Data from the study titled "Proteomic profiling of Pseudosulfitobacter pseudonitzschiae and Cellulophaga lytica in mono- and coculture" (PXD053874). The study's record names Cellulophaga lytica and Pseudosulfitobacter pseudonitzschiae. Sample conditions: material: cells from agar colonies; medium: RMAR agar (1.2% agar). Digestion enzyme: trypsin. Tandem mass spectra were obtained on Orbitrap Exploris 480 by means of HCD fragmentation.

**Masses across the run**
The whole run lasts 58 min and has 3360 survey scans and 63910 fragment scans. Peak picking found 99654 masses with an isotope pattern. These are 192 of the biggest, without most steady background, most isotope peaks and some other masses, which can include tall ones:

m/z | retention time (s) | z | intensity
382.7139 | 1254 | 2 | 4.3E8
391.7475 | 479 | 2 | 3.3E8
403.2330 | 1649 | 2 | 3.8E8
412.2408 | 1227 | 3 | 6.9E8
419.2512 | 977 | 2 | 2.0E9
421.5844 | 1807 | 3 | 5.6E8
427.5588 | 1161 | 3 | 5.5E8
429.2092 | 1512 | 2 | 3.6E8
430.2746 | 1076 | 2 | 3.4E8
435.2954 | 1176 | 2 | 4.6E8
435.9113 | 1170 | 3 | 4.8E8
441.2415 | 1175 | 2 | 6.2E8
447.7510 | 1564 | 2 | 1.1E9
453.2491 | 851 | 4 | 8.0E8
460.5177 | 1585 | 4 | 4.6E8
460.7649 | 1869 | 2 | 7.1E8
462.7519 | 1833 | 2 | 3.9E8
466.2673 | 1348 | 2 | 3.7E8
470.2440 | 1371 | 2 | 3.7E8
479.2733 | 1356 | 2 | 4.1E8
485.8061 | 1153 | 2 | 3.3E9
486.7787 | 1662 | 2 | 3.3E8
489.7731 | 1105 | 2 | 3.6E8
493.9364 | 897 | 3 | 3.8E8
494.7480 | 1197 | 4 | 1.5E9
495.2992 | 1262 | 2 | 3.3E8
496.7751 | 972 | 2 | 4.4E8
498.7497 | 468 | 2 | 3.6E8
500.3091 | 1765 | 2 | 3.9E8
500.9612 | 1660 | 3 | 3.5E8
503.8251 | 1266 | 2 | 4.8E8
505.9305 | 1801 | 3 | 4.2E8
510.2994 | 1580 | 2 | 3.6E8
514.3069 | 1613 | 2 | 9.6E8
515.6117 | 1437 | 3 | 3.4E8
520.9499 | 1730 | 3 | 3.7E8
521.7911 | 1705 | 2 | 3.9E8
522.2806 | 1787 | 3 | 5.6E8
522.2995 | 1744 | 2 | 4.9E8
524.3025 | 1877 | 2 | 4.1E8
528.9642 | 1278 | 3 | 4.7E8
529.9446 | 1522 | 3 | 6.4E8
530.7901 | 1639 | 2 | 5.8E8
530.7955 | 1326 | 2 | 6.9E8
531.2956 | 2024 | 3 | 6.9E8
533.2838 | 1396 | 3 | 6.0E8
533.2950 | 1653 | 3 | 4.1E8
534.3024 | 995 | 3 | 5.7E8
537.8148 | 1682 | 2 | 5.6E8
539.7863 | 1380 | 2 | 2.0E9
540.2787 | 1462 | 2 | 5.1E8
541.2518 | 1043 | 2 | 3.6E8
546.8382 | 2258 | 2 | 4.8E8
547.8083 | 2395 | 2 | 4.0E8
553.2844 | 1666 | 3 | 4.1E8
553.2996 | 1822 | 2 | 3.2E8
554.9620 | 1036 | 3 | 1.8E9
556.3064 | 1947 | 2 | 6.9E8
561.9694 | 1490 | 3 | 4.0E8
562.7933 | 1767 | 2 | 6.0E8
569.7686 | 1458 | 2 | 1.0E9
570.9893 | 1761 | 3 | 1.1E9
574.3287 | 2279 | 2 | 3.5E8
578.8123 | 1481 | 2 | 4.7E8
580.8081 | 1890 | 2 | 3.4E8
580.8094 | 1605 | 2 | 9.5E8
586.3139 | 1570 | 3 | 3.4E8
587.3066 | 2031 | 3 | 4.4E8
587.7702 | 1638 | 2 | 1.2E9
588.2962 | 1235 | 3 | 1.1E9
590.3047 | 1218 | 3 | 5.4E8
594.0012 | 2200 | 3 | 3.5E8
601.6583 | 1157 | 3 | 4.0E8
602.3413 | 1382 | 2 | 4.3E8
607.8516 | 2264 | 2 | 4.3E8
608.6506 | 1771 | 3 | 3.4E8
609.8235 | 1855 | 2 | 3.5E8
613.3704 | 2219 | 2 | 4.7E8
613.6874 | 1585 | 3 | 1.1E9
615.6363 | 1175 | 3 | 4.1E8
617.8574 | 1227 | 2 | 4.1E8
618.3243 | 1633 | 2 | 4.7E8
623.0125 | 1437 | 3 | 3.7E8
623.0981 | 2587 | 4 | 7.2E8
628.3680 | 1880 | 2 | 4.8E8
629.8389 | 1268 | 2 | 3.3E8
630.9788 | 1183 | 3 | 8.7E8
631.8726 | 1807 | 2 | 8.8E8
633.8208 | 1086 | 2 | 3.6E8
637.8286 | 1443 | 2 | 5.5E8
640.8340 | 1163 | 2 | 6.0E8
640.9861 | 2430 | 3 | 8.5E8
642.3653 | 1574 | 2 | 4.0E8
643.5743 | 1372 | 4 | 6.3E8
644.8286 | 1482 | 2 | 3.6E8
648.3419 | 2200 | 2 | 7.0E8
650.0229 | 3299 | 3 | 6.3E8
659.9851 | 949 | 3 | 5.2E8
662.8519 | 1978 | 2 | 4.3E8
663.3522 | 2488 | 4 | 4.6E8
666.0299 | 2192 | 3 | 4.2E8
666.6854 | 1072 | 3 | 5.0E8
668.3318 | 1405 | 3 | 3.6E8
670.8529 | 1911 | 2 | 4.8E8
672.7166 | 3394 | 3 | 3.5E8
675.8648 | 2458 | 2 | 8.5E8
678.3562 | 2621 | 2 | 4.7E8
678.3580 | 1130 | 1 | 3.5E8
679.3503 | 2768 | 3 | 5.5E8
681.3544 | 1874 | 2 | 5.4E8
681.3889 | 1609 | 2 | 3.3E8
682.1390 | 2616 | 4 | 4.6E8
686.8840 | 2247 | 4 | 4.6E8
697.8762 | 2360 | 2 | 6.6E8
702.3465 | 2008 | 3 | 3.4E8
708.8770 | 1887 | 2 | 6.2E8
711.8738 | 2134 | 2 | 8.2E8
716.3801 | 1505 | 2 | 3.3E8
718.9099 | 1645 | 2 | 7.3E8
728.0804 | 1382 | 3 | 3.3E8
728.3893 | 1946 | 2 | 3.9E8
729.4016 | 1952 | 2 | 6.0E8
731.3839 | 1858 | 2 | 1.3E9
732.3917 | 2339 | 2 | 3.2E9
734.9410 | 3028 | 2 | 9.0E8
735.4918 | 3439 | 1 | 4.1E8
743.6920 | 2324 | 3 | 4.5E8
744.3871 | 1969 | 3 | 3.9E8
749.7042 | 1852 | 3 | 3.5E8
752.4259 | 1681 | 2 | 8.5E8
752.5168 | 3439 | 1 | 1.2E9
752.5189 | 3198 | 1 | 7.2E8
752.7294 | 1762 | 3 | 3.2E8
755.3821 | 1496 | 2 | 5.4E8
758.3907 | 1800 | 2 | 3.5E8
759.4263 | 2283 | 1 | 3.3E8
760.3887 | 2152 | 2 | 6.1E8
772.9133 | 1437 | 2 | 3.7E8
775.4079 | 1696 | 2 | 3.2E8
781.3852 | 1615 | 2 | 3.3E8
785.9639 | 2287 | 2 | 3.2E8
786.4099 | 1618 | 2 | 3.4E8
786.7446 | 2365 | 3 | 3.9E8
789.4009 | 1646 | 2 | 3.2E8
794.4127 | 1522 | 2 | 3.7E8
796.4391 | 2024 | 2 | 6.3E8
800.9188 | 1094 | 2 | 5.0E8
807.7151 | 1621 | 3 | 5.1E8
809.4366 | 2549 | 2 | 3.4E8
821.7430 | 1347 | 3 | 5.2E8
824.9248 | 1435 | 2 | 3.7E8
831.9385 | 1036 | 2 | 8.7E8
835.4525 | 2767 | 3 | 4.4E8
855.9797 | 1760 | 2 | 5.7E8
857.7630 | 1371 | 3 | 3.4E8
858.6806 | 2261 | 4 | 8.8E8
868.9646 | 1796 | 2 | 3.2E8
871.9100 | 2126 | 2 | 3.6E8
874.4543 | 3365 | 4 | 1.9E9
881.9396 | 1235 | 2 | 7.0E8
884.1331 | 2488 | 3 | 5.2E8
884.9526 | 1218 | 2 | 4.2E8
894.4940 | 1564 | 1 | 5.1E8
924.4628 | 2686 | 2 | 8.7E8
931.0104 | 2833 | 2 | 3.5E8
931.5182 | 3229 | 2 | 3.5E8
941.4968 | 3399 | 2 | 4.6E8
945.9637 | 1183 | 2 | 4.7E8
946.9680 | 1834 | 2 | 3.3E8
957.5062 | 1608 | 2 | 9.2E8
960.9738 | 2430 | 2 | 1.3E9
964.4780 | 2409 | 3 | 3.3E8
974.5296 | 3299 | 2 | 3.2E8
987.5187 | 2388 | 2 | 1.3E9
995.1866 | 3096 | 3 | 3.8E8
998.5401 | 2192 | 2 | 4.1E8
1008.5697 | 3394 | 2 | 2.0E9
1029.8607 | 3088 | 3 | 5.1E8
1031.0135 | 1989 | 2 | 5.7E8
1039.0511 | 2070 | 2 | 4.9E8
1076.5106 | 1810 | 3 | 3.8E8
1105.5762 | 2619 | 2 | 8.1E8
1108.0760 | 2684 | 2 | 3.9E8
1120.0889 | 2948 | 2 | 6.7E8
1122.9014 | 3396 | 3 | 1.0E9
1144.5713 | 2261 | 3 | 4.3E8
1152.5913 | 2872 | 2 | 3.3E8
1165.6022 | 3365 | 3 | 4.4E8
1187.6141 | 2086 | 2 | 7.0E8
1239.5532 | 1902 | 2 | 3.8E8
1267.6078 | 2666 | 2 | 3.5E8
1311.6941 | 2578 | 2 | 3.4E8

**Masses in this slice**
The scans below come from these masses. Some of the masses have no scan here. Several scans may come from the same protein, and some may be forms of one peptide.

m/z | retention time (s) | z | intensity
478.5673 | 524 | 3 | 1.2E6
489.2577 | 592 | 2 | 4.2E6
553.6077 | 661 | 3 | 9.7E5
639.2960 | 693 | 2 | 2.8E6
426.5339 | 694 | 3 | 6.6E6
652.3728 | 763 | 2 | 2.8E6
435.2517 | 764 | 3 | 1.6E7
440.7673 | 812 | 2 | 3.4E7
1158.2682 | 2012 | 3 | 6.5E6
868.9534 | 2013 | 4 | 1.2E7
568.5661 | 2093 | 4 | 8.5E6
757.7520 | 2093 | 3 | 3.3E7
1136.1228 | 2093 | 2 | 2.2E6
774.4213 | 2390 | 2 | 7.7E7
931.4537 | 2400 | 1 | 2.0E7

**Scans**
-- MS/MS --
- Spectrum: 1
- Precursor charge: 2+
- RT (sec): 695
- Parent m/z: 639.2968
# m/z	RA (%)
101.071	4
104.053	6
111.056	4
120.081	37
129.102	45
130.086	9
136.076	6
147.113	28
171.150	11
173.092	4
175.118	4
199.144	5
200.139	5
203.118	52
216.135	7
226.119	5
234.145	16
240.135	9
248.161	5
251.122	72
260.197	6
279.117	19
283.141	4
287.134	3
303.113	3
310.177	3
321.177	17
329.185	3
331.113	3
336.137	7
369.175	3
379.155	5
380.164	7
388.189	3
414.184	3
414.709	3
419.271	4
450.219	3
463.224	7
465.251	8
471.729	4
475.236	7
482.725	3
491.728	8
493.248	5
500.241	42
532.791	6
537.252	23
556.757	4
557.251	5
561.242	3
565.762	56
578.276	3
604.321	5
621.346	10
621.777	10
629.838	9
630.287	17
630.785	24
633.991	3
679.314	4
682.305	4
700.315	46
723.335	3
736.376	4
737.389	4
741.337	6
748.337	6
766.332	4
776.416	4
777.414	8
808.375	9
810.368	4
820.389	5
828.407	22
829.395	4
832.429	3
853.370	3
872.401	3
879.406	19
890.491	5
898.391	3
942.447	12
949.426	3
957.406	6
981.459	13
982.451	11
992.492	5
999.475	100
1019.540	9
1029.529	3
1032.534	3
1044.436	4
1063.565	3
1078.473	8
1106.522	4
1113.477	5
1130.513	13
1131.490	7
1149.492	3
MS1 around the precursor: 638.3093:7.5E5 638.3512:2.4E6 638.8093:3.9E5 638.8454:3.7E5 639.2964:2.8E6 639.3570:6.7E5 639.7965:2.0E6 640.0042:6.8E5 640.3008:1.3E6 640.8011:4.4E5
Assigned peaks: 147.113 y1, 234.145 y2, 321.177 y3, 450.219 y4, 537.252 y5, 700.315 y6, 828.407 y7, 414.709 y7^2, 942.447 y8, 471.729 y8^2, 999.475 y9, 500.241 y9^2, 1130.513 y10, 565.762 y10^2, 279.117 b2, 336.137 b3, 578.276 b5, 741.337 b6, 957.406 b8, 1044.436 b9, 129.102 y1-H2O, 130.086 y1-NH3, 216.135 y2-H2O, 682.305 y6-H2O, 981.459 y9-H2O, 982.451 y9-NH3, 491.728 y9-NH3^2, 556.757 y10-H2O^2, 557.251 y10-NH3^2, 723.335 b6-H2O, 810.368 b7-H2O, 1113.477 b10-H2O, 251.122 a2, 630.287 precursor-H2O^2, 630.785 precursor-NH3^2, 303.113 int(MGN), 104.053 Imm-M, 120.081 Imm-F, 136.076 Imm-Y
Proposed peptides:
  FMGNKYSESSK: very high
From: Chaperone protein DnaK (dnaK, F0RAD4)
Likely co-fragmented peptide: TANIANNNYQR (2+), giving 173.092 b2, 175.118 y1, 287.134 b3, 808.375 y6, 879.406 y7, 992.492 y8

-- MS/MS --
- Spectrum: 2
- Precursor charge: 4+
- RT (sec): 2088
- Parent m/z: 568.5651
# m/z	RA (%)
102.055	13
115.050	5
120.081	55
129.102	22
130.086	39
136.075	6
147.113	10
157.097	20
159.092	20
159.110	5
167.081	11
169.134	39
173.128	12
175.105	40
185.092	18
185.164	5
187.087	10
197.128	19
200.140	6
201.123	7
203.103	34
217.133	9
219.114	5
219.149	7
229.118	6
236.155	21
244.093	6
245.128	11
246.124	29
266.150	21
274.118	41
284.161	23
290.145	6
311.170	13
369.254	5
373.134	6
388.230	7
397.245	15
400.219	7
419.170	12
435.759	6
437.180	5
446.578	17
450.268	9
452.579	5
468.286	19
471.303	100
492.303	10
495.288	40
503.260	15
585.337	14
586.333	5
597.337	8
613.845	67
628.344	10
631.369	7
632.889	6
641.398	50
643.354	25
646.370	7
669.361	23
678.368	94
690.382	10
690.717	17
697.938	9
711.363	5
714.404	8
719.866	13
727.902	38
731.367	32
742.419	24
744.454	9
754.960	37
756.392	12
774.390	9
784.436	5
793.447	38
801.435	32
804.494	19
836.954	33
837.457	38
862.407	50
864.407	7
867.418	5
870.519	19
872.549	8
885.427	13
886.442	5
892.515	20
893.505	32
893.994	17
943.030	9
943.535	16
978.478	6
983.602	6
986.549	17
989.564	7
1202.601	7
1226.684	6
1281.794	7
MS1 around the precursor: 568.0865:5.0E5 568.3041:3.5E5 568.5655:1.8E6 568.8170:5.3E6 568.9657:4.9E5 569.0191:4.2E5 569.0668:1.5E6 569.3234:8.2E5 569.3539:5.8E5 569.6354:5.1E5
Assigned peaks: 471.303 y4, 236.155 y4^2, 586.333 y5, 643.354 y6, 742.419 y7, 870.519 y8, 435.759 y8^2, 983.602 y9, 492.303 y9^2, 585.337 y11^2, 1226.684 y12, 613.845 y12^2, 678.368 y13^2, 452.579 y13^3, 727.902 y14^2, 801.435 y15^2, 836.954 y16^2, 893.505 y17^2, 943.030 y18^2, 986.549 y19^2, 690.382 y20^3, 203.103 b2, 669.361 y13-H2O^2, 185.092 b2-H2O, 175.105 a2, 115.050 int(GG), 129.102 int(VG-CO), 157.097 int(VG), 200.140 int(AK), 201.123 int(VE-CO), 219.114 int(AF), 229.118 int(VE), 244.093 int(EGG), 266.150 int(PSV-H2O), 284.161 int(PSV), 373.134 int(EGGE), 397.245 int(PSVI), 400.219 int(KVGD), 102.055 Imm-E, 120.081 Imm-F, 690.717 y20^3 isotope, 837.457 y16^2 isotope, 943.535 y18^2 isotope
Proposed peptides:
  TTPSVIAFVEGGEIKVGDPAKR: very high
From: Chaperone protein DnaK (dnaK, F0RAD4)

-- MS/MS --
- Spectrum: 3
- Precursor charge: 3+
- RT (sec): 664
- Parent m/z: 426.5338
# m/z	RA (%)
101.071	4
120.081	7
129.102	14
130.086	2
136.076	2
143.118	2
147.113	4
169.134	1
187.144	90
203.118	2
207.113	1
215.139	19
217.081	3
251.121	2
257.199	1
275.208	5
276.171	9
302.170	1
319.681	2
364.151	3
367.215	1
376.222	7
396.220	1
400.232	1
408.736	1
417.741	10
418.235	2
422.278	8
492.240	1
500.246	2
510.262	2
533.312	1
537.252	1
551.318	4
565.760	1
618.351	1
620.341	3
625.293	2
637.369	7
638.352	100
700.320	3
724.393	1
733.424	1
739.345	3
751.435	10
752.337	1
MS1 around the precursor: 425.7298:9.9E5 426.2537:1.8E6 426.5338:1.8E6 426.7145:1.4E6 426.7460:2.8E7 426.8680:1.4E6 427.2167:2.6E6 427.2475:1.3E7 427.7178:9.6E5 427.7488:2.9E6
Same neutral mass as scan 1, in a different charge state. Shared peaks include scan 1's y1, y5, y6, y9^2 and y10^2.
Assigned peaks: 147.113 y1, 537.252 y5, 700.320 y6, 500.246 y9^2, 565.760 y10^2, 129.102 y1-H2O, 130.086 y1-NH3, 251.121 a2, 120.081 Imm-F, 136.076 Imm-Y
Proposed peptides:
  FMGNKYSESSK: high
From: Chaperone protein DnaK (dnaK, F0RAD4)
Likely co-fragmented peptide: TLSEFKK (2+), giving 215.139 b2, 275.208 y2, 302.170 b3, 422.278 y3, 551.318 y4, 638.352 y5, 751.435 y6

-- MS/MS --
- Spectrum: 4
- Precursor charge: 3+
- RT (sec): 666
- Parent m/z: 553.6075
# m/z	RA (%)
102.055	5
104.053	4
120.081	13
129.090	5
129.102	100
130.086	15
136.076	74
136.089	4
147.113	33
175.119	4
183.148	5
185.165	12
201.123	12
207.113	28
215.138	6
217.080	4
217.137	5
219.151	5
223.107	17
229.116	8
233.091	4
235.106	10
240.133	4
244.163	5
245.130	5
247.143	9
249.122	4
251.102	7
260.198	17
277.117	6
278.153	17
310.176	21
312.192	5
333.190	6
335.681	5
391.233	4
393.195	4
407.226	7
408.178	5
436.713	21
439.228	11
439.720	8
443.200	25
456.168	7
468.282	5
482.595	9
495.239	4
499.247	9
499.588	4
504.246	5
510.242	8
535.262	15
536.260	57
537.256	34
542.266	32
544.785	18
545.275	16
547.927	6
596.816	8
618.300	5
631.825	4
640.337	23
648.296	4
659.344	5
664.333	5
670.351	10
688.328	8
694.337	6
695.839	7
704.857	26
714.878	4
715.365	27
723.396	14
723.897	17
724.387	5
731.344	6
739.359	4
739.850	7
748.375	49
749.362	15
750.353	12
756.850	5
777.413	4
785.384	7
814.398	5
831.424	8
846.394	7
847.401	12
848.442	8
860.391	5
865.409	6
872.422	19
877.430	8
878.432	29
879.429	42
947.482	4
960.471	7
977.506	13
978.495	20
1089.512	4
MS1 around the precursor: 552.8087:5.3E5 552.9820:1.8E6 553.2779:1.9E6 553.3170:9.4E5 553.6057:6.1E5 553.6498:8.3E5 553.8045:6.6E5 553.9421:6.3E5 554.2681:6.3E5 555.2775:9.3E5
Assigned peaks: 147.113 y1, 310.176 y2, 407.226 y3, 777.413 y6, 977.506 y8, 596.816 y10^2, 640.337 y11^2, 704.857 y12^2, 748.375 y13^2, 499.247 y13^3, 251.102 b2, 756.850 b13^2, 129.102 y1-H2O, 130.086 y1-NH3, 831.424 y7-NH3, 960.471 y8-NH3, 544.785 y9-NH3^2, 631.825 y11-NH3^2, 739.359 y13-H2O^2, 739.850 y13-NH3^2, 233.091 b2-H2O, 223.107 a2, 547.927 precursor-NH3^3, 102.055 Imm-E, 136.076 Imm-Y
Proposed peptides:
  YSESSKEADRVPYK: very high
From: Chaperone protein DnaK (dnaK, F0RAD4)

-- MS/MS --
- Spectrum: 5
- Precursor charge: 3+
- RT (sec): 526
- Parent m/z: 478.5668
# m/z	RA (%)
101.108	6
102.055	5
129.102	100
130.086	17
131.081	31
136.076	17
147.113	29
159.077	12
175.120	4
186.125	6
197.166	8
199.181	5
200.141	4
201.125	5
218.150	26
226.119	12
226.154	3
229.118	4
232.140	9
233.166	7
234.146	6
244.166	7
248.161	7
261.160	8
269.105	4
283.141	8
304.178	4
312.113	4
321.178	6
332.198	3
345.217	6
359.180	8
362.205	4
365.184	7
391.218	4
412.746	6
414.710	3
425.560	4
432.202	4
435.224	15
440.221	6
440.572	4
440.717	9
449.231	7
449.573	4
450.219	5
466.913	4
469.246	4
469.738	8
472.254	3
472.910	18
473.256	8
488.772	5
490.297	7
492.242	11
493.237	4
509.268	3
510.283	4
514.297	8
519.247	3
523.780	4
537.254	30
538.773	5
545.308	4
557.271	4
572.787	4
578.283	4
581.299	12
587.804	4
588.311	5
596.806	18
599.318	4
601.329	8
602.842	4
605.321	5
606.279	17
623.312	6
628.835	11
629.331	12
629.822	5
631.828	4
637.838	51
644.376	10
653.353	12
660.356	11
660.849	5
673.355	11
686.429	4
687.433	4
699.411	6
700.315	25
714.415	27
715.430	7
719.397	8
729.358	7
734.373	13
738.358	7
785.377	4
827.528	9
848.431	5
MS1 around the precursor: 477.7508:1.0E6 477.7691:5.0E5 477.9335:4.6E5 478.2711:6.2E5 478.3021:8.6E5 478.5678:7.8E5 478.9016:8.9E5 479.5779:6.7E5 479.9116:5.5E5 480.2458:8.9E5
Compared with scan 3, the neutral mass is about 156.10 Da heavier. Recurring here: scan 3's y1, y5 and y6.
Assigned peaks: 147.113 y1, 234.146 y2, 321.178 y3, 450.219 y4, 537.254 y5, 700.315 y6, 414.710 y7^2, 304.178 b2, 435.224 b3, 492.242 b4, 606.279 b5, 734.373 b6, 449.231 b7^2, 557.271 b9^2, 129.102 y1-H2O, 130.086 y1-NH3, 432.202 y4-H2O, 519.247 y5-H2O, 359.180 b6-NH3^2, 440.221 b7-H2O^2, 440.717 b7-NH3^2, 101.108 Imm-K, 102.055 Imm-E, 136.076 Imm-Y
Proposed peptides:
  RFMGNKYSESSK: very high
From: Chaperone protein DnaK (dnaK, F0RAD4)

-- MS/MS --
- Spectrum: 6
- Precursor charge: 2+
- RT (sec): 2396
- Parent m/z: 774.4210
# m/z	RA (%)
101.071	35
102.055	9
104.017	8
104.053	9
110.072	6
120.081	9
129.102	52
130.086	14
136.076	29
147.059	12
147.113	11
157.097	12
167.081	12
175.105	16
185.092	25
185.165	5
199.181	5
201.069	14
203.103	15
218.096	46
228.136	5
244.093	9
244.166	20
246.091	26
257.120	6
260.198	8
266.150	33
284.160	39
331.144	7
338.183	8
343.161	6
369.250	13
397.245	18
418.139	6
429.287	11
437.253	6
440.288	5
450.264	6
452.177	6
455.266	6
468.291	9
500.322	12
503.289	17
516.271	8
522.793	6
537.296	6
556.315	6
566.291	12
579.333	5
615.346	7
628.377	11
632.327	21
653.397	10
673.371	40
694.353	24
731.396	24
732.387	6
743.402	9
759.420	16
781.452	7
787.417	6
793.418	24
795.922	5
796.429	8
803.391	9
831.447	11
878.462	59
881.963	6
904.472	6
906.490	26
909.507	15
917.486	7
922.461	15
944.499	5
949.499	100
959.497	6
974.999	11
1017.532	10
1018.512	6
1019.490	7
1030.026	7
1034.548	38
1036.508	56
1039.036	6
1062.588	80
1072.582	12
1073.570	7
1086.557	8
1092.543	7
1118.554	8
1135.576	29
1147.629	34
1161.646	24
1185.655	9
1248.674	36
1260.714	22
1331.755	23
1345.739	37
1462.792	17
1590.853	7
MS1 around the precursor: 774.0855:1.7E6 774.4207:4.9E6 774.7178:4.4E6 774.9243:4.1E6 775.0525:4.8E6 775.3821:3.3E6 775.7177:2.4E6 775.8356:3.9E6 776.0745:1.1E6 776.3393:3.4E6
Compared with scan 2, this peptide measures about 723.40 Da lighter. The peaks in common include scan 2's b2. Moved by the same mass: scan 2's y8 to 147.113 (y1 here), y9 to 260.198 (y2 here), y12 to 503.289 (y5 here).
Assigned peaks: 147.113 y1, 260.198 y2, 503.289 y5, 632.327 y6, 731.396 y7, 878.462 y8, 949.499 y9, 1062.588 y10, 1161.646 y11, 1248.674 y12, 1345.739 y13, 673.371 y13^2, 203.103 b2, 129.102 y1-H2O, 130.086 y1-NH3, 522.793 y10-H2O^2, 185.092 b2-H2O, 175.105 a2, 244.093 int(EGG), 266.150 int(PSV-H2O), 284.160 int(PSV), 343.161 int(VEGG), 397.245 int(PSVI), 102.055 Imm-E, 120.081 Imm-F
Proposed peptides:
  TTPSVIAFVEGGEIK: very high
From: Chaperone protein DnaK (dnaK, F0RAD4)

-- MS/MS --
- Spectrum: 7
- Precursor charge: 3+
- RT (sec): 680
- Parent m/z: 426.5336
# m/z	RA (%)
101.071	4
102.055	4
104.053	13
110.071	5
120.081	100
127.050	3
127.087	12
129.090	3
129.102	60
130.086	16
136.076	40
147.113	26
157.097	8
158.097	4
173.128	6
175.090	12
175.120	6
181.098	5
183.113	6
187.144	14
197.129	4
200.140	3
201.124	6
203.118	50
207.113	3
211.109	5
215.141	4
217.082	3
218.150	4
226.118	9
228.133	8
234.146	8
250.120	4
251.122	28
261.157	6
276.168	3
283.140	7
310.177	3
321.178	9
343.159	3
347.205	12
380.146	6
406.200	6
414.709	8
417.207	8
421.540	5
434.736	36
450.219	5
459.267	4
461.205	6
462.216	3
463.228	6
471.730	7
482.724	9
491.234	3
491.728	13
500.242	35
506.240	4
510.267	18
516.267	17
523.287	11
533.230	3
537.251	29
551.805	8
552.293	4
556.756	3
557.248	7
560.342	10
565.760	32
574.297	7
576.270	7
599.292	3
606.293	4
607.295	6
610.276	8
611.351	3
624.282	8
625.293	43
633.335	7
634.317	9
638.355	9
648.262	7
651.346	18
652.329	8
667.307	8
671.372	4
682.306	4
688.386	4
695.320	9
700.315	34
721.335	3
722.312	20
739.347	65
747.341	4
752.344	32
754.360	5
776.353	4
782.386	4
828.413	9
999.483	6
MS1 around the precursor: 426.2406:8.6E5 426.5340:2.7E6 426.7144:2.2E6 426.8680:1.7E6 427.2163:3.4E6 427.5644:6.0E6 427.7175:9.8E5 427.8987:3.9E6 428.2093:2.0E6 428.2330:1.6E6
The same neutral mass as scan 1, at another charge and at about the same time. Recurring here: scan 1's y5, y6, y7, y7^2, y8^2, y9, y9^2 and y10^2.
Assigned peaks: 147.113 y1, 234.146 y2, 321.178 y3, 450.219 y4, 537.251 y5, 700.315 y6, 828.413 y7, 414.709 y7^2, 471.730 y8^2, 999.483 y9, 500.242 y9^2, 565.760 y10^2, 129.102 y1-H2O, 130.086 y1-NH3, 682.306 y6-H2O, 406.200 y7-NH3^2, 491.234 y9-H2O^2, 491.728 y9-NH3^2, 556.756 y10-H2O^2, 251.122 a2, 380.146 int(YSE), 463.228 int(GNKY), 102.055 Imm-E, 104.053 Imm-M, 120.081 Imm-F, 136.076 Imm-Y
Proposed peptides:
  FMGNKYSESSK: very high
From: Chaperone protein DnaK (dnaK, F0RAD4)
Likely co-fragmented peptide: VGASMGMAK (2+), giving 157.097 b2, 218.150 y2, 228.133 b3, 624.282 y6, 695.320 y7, 752.344 y8

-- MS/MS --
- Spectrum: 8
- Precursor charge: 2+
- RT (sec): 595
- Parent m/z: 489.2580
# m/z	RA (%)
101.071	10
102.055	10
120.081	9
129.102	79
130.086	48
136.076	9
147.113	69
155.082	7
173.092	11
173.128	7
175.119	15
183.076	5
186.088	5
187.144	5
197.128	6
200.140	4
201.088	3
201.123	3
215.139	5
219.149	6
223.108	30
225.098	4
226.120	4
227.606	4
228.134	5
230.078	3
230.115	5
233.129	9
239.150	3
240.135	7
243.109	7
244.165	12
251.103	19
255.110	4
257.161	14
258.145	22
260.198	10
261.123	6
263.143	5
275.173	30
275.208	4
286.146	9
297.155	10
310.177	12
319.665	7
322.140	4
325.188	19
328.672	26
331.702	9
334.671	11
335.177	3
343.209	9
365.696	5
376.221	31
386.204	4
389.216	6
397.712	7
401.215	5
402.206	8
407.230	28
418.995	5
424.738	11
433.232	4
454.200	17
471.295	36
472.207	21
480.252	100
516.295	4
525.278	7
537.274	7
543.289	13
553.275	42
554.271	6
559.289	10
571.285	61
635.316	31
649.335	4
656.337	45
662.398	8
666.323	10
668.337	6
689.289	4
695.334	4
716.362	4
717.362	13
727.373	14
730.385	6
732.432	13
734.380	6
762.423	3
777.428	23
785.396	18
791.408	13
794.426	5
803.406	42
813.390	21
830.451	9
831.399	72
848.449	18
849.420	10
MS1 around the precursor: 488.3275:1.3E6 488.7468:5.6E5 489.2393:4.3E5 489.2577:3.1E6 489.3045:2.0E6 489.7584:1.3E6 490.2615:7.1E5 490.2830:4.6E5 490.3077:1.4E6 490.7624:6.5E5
Compared with scan 4, this peptide measures about 681.30 Da lighter. The peaks in common include scan 4's y1, y2, y3 and y6.
Assigned peaks: 147.113 y1, 310.177 y2, 407.230 y3, 662.398 y5, 331.702 y5^2, 777.428 y6, 389.216 y6^2, 424.738 y7^2, 201.088 b2, 571.285 b5, 286.146 b5^2, 668.337 b6, 334.671 b6^2, 831.399 b7, 129.102 y1-H2O, 130.086 y1-NH3, 830.451 y7-H2O, 183.076 b2-H2O, 454.200 b4-H2O, 227.606 b4-H2O^2, 553.275 b5-H2O, 813.390 b7-H2O, 102.055 a1, 173.092 a2, 543.289 a5, 803.406 a7, 480.252 precursor-H2O^2, 197.128 int(VP), 233.129 int(PY-CO), 261.123 int(PY), 516.295 int(RVPY), 136.076 Imm-Y
Proposed peptides:
  EADRVPYK: very high
From: Chaperone protein DnaK (dnaK, F0RAD4)
Likely co-fragmented peptide: ANGVYEAPR (2+), giving 175.119 y1, 186.088 b2, 243.109 b3, 343.209 y3, 635.316 y5, 734.380 y6, 791.408 y7

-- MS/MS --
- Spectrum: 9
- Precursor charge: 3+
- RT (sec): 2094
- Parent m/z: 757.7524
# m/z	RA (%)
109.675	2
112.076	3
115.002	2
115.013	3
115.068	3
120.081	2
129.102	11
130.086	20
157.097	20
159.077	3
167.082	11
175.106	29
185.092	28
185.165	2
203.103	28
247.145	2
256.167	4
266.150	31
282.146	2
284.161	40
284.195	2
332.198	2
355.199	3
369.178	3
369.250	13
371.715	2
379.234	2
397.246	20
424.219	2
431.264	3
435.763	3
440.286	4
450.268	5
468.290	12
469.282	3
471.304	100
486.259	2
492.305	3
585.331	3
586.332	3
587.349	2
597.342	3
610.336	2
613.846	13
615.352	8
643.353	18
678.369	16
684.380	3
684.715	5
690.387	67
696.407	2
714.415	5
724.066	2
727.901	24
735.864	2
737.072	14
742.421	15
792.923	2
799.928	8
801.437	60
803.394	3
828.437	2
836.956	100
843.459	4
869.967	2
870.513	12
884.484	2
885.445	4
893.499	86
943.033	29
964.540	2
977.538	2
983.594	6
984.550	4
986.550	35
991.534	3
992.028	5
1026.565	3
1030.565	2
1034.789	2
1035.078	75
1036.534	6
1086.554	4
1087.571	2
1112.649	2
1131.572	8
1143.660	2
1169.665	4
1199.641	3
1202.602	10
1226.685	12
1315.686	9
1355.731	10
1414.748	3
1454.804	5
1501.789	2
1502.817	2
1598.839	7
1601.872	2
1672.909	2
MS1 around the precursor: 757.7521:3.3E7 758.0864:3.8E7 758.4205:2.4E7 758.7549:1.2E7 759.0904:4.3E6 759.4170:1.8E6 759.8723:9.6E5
The same neutral mass as scan 2, at another charge and at about the same time. Recurring here: that scan's y13^2, y14^2, y15^2, y16^2, y17^2, y18^2, y19^2 and y20^3.
Assigned peaks: 471.304 y4, 586.332 y5, 643.353 y6, 742.421 y7, 371.715 y7^2, 870.513 y8, 435.763 y8^2, 983.594 y9, 492.305 y9^2, 1112.649 y10, 1169.665 y11, 585.331 y11^2, 1226.685 y12, 613.846 y12^2, 1355.731 y13, 678.369 y13^2, 1454.804 y14, 727.901 y14^2, 1601.872 y15, 801.437 y15^2, 1672.909 y16, 836.956 y16^2, 893.499 y17^2, 943.033 y18^2, 986.550 y19^2, 1035.078 y20^2, 690.387 y20^3, 724.066 y21^3, 203.103 b2, 486.259 b5, 843.459 b17^2, 792.923 y15-NH3^2, 828.437 y16-NH3^2, 884.484 y17-H2O^2, 977.538 y19-H2O^2, 1026.565 y20-NH3^2, 185.092 b2-H2O, 282.146 b3-H2O, 369.178 b4-H2O, 175.106 a2, 129.102 int(VG-CO), 157.097 int(VG), 247.145 int(FV), 266.150 int(PSV-H2O), 284.161 int(PSV), 284.195 int(VIA), 332.198 int(IAF), 397.246 int(PSVI), 431.264 int(VIAF), 615.352 int(PSVIAF), 120.081 Imm-F
Proposed peptides:
  TTPSVIAFVEGGEIKVGDPAKR: very high
From: Chaperone protein DnaK (dnaK, F0RAD4)

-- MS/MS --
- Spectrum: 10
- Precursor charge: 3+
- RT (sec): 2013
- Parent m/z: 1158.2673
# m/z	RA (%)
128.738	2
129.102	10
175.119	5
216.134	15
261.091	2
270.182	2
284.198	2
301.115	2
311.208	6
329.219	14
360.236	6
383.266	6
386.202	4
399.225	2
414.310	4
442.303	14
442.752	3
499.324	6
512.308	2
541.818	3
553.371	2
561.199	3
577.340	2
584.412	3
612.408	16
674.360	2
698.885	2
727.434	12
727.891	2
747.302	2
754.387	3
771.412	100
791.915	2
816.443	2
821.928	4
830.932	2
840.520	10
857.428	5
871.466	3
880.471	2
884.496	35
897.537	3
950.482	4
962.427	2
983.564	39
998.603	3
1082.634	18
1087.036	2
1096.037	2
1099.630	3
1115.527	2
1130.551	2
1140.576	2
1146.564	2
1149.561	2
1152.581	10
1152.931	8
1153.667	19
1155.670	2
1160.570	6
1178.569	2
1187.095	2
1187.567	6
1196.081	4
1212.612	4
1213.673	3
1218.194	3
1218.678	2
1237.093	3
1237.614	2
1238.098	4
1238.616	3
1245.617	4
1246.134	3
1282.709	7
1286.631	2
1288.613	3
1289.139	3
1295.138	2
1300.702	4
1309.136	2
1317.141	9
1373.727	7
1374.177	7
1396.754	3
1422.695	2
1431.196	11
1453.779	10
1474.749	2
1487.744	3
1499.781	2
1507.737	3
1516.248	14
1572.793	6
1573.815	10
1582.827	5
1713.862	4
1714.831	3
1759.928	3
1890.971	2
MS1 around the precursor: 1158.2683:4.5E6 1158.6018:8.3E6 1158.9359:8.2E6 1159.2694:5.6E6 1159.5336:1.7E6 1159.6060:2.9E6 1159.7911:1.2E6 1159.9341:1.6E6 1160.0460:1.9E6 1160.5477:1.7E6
Assigned peaks: 175.119 y1, 360.236 y3, 674.360 y6, 771.412 y7, 884.496 y8, 442.752 y8^2, 983.564 y9, 1082.634 y10, 541.818 y10^2, 1153.667 y11, 577.340 y11^2, 1282.709 y12, 1396.754 y13, 698.885 y13^2, 1453.779 y14, 1582.827 y15, 791.915 y15^2, 1713.862 y16, 857.428 y16^2, 950.482 y18^2, 1087.036 y20^2, 1130.551 y21^2, 1187.567 y22^2, 1238.098 y23^2, 1288.613 y24^2, 1317.141 y25^2, 1431.196 y27^2, 1487.744 y28^2, 1516.248 y29^2, 1572.793 y30^2, 216.134 b2, 329.219 b3, 442.303 b4, 499.324 b5, 612.408 b6, 727.434 b7, 840.520 b8, 897.537 b9, 998.603 b10, 1099.630 b11, 1213.673 b12, 1300.702 b13, 1474.749 b14, 1573.815 b15, 830.932 b16^2, 1759.928 b17, 880.471 b17^2, 1890.971 b18, 1096.037 b21^2, 1160.570 b22^2, 1196.081 b23^2, 1245.617 b24^2, 1295.138 b25^2, 754.387 y7-NH3, 1178.569 y22-H2O^2, 1422.695 y27-NH3^2, 1507.737 y29-NH3^2, 311.208 b3-H2O, 821.928 b16-H2O^2, 871.466 b17-H2O^2, 1187.095 b23-H2O^2, 1237.093 b24-NH3^2, 1286.631 b25-NH3^2, 414.310 a4, 584.412 a6, 1152.581 precursor-NH3^3, 261.091 int(ME), 270.182 int(AVV), 284.198 int(IIG), 301.115 int(EGN), 383.266 int(AVVI), 386.202 int(AEGK), 399.225 int(IGID)
Proposed peptides:
  SKIIGIDLGTTNSC[+71.0371]VSVMEGNEAVVIPNAEGKR: high
From: Chaperone protein DnaK (dnaK, F0RAD4)

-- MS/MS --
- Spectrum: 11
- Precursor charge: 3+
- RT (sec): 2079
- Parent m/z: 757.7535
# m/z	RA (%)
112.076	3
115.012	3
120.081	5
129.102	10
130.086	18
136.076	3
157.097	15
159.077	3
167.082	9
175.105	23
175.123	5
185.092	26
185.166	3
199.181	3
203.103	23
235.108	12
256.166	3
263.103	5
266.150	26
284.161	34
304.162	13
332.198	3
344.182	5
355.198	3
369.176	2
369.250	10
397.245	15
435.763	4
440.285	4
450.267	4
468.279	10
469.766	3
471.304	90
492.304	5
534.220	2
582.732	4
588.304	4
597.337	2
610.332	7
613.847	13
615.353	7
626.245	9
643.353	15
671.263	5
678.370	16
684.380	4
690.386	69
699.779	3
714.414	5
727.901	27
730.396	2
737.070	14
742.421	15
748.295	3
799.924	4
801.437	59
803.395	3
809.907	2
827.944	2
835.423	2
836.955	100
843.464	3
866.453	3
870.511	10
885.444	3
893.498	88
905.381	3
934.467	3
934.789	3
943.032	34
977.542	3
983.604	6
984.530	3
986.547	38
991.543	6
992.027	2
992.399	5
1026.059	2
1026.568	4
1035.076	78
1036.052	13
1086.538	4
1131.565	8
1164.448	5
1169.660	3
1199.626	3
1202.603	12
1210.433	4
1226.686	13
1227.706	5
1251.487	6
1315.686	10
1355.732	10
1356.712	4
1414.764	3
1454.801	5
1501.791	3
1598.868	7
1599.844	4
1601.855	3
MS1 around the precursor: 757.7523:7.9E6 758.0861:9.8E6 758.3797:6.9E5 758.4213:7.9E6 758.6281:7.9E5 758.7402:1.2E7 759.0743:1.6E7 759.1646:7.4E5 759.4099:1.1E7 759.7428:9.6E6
The same precursor as scan 9 and at about the same time. The peaks in common include that scan's y15, y15^2, y16^2, y17^2, y18^2, y19^2, y20^2 and y20^3.
Assigned peaks: 471.304 y4, 643.353 y6, 742.421 y7, 870.511 y8, 435.763 y8^2, 983.604 y9, 492.304 y9^2, 1169.660 y11, 1226.686 y12, 613.847 y12^2, 1355.732 y13, 678.370 y13^2, 1454.801 y14, 727.901 y14^2, 1601.855 y15, 801.437 y15^2, 836.955 y16^2, 893.498 y17^2, 943.032 y18^2, 986.547 y19^2, 1035.076 y20^2, 690.386 y20^3, 203.103 b2, 843.464 b17^2, 827.944 y16-H2O^2, 977.542 y19-H2O^2, 1026.568 y20-NH3^2, 185.092 b2-H2O, 369.176 b4-H2O, 129.102 int(VG-CO), 157.097 int(VG), 266.150 int(PSV-H2O), 284.161 int(PSV), 332.198 int(IAF), 397.245 int(PSVI), 468.279 int(PSVIA), 615.353 int(PSVIAF), 120.081 Imm-F
Proposed peptides:
  TTPSVIAFVEGGEIKVGDPAKR: very high
From: Chaperone protein DnaK (dnaK, F0RAD4)

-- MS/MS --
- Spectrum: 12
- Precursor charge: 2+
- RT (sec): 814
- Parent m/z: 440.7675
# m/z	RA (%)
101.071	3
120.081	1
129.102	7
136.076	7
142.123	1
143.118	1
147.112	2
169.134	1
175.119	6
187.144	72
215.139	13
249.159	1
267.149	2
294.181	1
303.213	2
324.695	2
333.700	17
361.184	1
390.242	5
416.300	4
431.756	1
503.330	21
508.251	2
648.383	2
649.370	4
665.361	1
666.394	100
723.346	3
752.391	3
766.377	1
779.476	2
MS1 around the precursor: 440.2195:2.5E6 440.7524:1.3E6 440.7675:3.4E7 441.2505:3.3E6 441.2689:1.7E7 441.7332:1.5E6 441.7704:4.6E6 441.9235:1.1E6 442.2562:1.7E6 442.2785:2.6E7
Assigned peaks: 175.119 y1, 303.213 y2, 416.300 y3, 503.330 y4, 666.394 y5, 333.700 y5^2, 779.476 y6, 390.242 y6^2, 215.139 b2, 648.383 y5-H2O, 649.370 y5-NH3, 324.695 y5-H2O^2, 187.144 a2, 431.756 precursor-H2O^2, 136.076 Imm-Y
Proposed peptides:
  TIYSIKR: very high
From: Chaperone protein DnaK (dnaK, F0RAD4)

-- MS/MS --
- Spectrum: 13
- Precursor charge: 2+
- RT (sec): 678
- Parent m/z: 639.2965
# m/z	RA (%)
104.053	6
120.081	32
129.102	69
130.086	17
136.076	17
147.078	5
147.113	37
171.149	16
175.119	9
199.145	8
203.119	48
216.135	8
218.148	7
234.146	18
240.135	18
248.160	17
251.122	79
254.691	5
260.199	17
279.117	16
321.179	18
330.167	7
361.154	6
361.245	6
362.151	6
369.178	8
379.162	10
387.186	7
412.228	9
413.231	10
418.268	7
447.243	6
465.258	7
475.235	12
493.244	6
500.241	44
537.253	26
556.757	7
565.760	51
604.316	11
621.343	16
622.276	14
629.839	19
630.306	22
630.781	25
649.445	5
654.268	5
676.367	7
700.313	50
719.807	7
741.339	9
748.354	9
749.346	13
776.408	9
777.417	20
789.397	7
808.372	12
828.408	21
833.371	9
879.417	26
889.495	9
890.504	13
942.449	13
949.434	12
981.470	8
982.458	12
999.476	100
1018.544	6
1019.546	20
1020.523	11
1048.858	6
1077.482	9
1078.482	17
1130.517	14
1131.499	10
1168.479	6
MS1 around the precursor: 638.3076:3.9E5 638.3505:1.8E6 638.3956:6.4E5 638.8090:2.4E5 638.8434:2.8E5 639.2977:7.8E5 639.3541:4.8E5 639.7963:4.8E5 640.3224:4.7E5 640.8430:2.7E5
The same neutral mass as scan 7, in a different charge state and at about the same time. Recurring here: scan 7's y2, y3, y5, y6, y7, y9, y9^2 and y10^2.
Assigned peaks: 147.113 y1, 234.146 y2, 321.179 y3, 537.253 y5, 700.313 y6, 828.408 y7, 942.449 y8, 999.476 y9, 500.241 y9^2, 1130.517 y10, 565.760 y10^2, 279.117 b2, 741.339 b6, 129.102 y1-H2O, 130.086 y1-NH3, 216.135 y2-H2O, 981.470 y9-H2O, 982.458 y9-NH3, 556.757 y10-H2O^2, 251.122 a2, 630.781 precursor-NH3^2, 493.244 int(NKYS), 104.053 Imm-M, 120.081 Imm-F, 136.076 Imm-Y
Proposed peptides:
  FMGNKYSESSK: very high
From: Chaperone protein DnaK (dnaK, F0RAD4)

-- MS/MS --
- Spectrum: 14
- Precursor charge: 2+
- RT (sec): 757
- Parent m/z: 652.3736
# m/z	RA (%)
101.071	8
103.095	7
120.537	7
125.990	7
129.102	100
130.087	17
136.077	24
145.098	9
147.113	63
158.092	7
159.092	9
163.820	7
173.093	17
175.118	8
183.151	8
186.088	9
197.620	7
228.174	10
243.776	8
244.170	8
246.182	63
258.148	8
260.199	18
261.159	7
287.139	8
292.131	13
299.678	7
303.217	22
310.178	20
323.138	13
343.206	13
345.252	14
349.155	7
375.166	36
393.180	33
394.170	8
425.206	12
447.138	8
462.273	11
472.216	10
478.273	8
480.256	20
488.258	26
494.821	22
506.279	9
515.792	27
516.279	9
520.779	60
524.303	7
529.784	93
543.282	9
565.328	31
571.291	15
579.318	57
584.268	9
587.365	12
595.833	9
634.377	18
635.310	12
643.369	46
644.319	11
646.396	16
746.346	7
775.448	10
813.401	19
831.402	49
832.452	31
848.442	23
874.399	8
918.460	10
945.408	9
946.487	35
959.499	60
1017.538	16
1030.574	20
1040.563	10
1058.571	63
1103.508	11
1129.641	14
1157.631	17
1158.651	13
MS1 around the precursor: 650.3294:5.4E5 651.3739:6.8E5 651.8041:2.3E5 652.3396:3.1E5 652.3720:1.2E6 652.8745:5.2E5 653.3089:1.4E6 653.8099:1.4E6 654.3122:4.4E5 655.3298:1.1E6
Relative to scan 8, the neutral mass is about 326.23 Da heavier. Recurring here: that scan's b5, b7 and y1. Shifted by that mass, divided by the ion's charge: that scan's y5^2 to 494.821 (y8^2 here).
Assigned peaks: 147.113 y1, 246.182 y2, 345.252 y3, 494.821 y8^2, 472.216 b4, 571.291 b5, 831.402 b7, 959.499 b8, 480.256 b8^2, 1058.571 b9, 529.784 b9^2, 1157.631 b10, 579.318 b10^2, 129.102 y1-H2O, 130.087 y1-NH3, 813.401 b7-H2O, 1040.563 b9-H2O, 520.779 b9-H2O^2, 173.093 a2, 1030.574 a9, 1129.641 a10, 643.369 precursor-H2O^2, 136.077 Imm-Y
Proposed peptides:
  EADRVPYKVVK: high
From: Chaperone protein DnaK (dnaK, F0RAD4)

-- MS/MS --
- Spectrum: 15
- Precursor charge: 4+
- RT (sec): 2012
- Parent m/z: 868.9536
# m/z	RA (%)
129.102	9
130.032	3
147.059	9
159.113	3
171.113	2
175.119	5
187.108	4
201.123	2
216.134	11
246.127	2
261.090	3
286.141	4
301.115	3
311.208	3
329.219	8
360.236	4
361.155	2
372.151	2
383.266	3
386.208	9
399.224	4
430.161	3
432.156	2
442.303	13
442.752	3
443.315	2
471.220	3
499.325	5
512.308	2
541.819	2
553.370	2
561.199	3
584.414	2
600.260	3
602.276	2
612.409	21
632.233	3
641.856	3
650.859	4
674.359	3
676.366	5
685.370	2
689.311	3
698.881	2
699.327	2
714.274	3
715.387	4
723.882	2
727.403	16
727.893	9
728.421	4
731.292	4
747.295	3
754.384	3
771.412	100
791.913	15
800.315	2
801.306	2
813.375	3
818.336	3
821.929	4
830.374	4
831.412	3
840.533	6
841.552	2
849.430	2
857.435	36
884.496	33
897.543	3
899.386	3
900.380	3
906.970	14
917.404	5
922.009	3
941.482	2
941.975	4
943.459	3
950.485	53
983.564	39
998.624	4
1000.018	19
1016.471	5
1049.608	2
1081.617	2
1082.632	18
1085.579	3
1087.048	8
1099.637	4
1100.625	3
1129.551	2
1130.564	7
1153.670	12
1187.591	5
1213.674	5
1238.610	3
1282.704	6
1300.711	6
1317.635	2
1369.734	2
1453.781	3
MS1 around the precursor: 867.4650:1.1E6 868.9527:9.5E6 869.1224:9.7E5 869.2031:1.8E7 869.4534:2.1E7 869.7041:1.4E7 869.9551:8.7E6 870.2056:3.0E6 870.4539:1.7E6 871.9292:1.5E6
Same neutral mass as scan 10, in a different charge state and at about the same time. Shared peaks include scan 10's y13^2, y14, y15^2, y16^2, y18^2, y20^2, y21^2 and y22^2.
Assigned peaks: 175.119 y1, 360.236 y3, 674.359 y6, 771.412 y7, 386.208 y7^2, 884.496 y8, 442.752 y8^2, 983.564 y9, 1082.632 y10, 541.819 y10^2, 1153.670 y11, 1282.704 y12, 641.856 y12^2, 698.881 y13^2, 1453.781 y14, 791.913 y15^2, 857.435 y16^2, 906.970 y17^2, 950.485 y18^2, 1000.018 y19^2, 1087.048 y20^2, 1130.564 y21^2, 1187.591 y22^2, 216.134 b2, 329.219 b3, 442.303 b4, 499.325 b5, 612.409 b6, 897.543 b9, 1099.637 b11, 1213.674 b12, 1300.711 b13, 650.859 b13^2, 754.384 y7-NH3, 941.482 y18-H2O^2, 941.975 y18-NH3^2, 311.208 b3-H2O, 1081.617 b11-H2O, 821.929 b16-H2O^2, 584.414 a6, 159.113 int(VS-CO), 171.113 int(IG), 187.108 int(VS), 261.090 int(ME), 286.141 int(GID), 301.115 int(EGN), 361.155 int(SC[+71.0371]V), 372.151 int(GNEA), 383.266 int(AVVI), 399.224 int(IGID), 430.161 int(EGNE), 432.156 int(MEGN)
Proposed peptides:
  SKIIGIDLGTTNSC[+71.0371]VSVMEGNEAVVIPNAEGKR: high
From: Chaperone protein DnaK (dnaK, F0RAD4)

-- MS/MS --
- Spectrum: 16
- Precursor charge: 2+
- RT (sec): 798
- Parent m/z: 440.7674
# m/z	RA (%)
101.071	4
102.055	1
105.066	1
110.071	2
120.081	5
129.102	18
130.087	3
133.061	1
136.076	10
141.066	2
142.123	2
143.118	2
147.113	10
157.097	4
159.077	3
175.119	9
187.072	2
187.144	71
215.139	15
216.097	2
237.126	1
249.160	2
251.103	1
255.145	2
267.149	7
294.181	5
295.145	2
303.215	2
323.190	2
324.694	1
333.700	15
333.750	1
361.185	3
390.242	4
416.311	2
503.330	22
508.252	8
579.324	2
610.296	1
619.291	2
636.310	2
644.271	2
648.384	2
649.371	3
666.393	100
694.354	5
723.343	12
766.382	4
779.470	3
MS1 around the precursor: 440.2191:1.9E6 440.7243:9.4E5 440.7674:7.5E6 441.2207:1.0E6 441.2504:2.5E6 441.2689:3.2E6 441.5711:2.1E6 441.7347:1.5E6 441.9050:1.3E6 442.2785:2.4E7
The same precursor as scan 12 and at about the same time. Recurring here: that scan's b2, y1, y2, y4, y5, y5^2, y6 and y6^2.
Assigned peaks: 175.119 y1, 303.215 y2, 503.330 y4, 666.393 y5, 333.700 y5^2, 779.470 y6, 390.242 y6^2, 215.139 b2, 648.384 y5-H2O, 649.371 y5-NH3, 324.694 y5-H2O^2, 187.144 a2, 251.103 int(YS), 136.076 Imm-Y
Proposed peptides:
  TIYSIKR: very high
From: Chaperone protein DnaK (dnaK, F0RAD4)
Likely co-fragmented peptide: GVSQFGER (2+), giving 157.097 b2, 361.185 y3, 508.252 y4, 636.310 y5, 723.343 y6

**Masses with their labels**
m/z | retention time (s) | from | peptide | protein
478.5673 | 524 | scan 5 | RFMGNKYSESSK | dnaK
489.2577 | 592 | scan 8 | EADRVPYK | dnaK
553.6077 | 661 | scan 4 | YSESSKEADRVPYK | dnaK
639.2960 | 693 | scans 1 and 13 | FMGNKYSESSK | dnaK
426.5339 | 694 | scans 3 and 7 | FMGNKYSESSK | dnaK
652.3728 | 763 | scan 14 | EADRVPYKVVK | dnaK
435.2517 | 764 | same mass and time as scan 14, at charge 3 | EADRVPYKVVK | dnaK
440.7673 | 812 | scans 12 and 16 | TIYSIKR | dnaK
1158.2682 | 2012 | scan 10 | SKIIGIDLGTTNSC[+71.0371]VSVMEGNEAVVIPNAEGKR | dnaK
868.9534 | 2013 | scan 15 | SKIIGIDLGTTNSC[+71.0371]VSVMEGNEAVVIPNAEGKR | dnaK
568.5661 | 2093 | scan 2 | TTPSVIAFVEGGEIKVGDPAKR | dnaK
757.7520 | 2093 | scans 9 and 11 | TTPSVIAFVEGGEIKVGDPAKR | dnaK
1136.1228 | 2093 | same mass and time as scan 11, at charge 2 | TTPSVIAFVEGGEIKVGDPAKR | dnaK
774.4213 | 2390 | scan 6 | TTPSVIAFVEGGEIK | dnaK
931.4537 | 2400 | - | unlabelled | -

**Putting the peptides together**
- Scans 1, 2, 3, 4, 5, 6, 7, 8, 9, 10, 11, 12, 13, 14, 15 and 16: 9 peptides of Chaperone protein DnaK (dnaK, F0RAD4). These scans cover residues 2-56 and 65-93 of its 634 residues.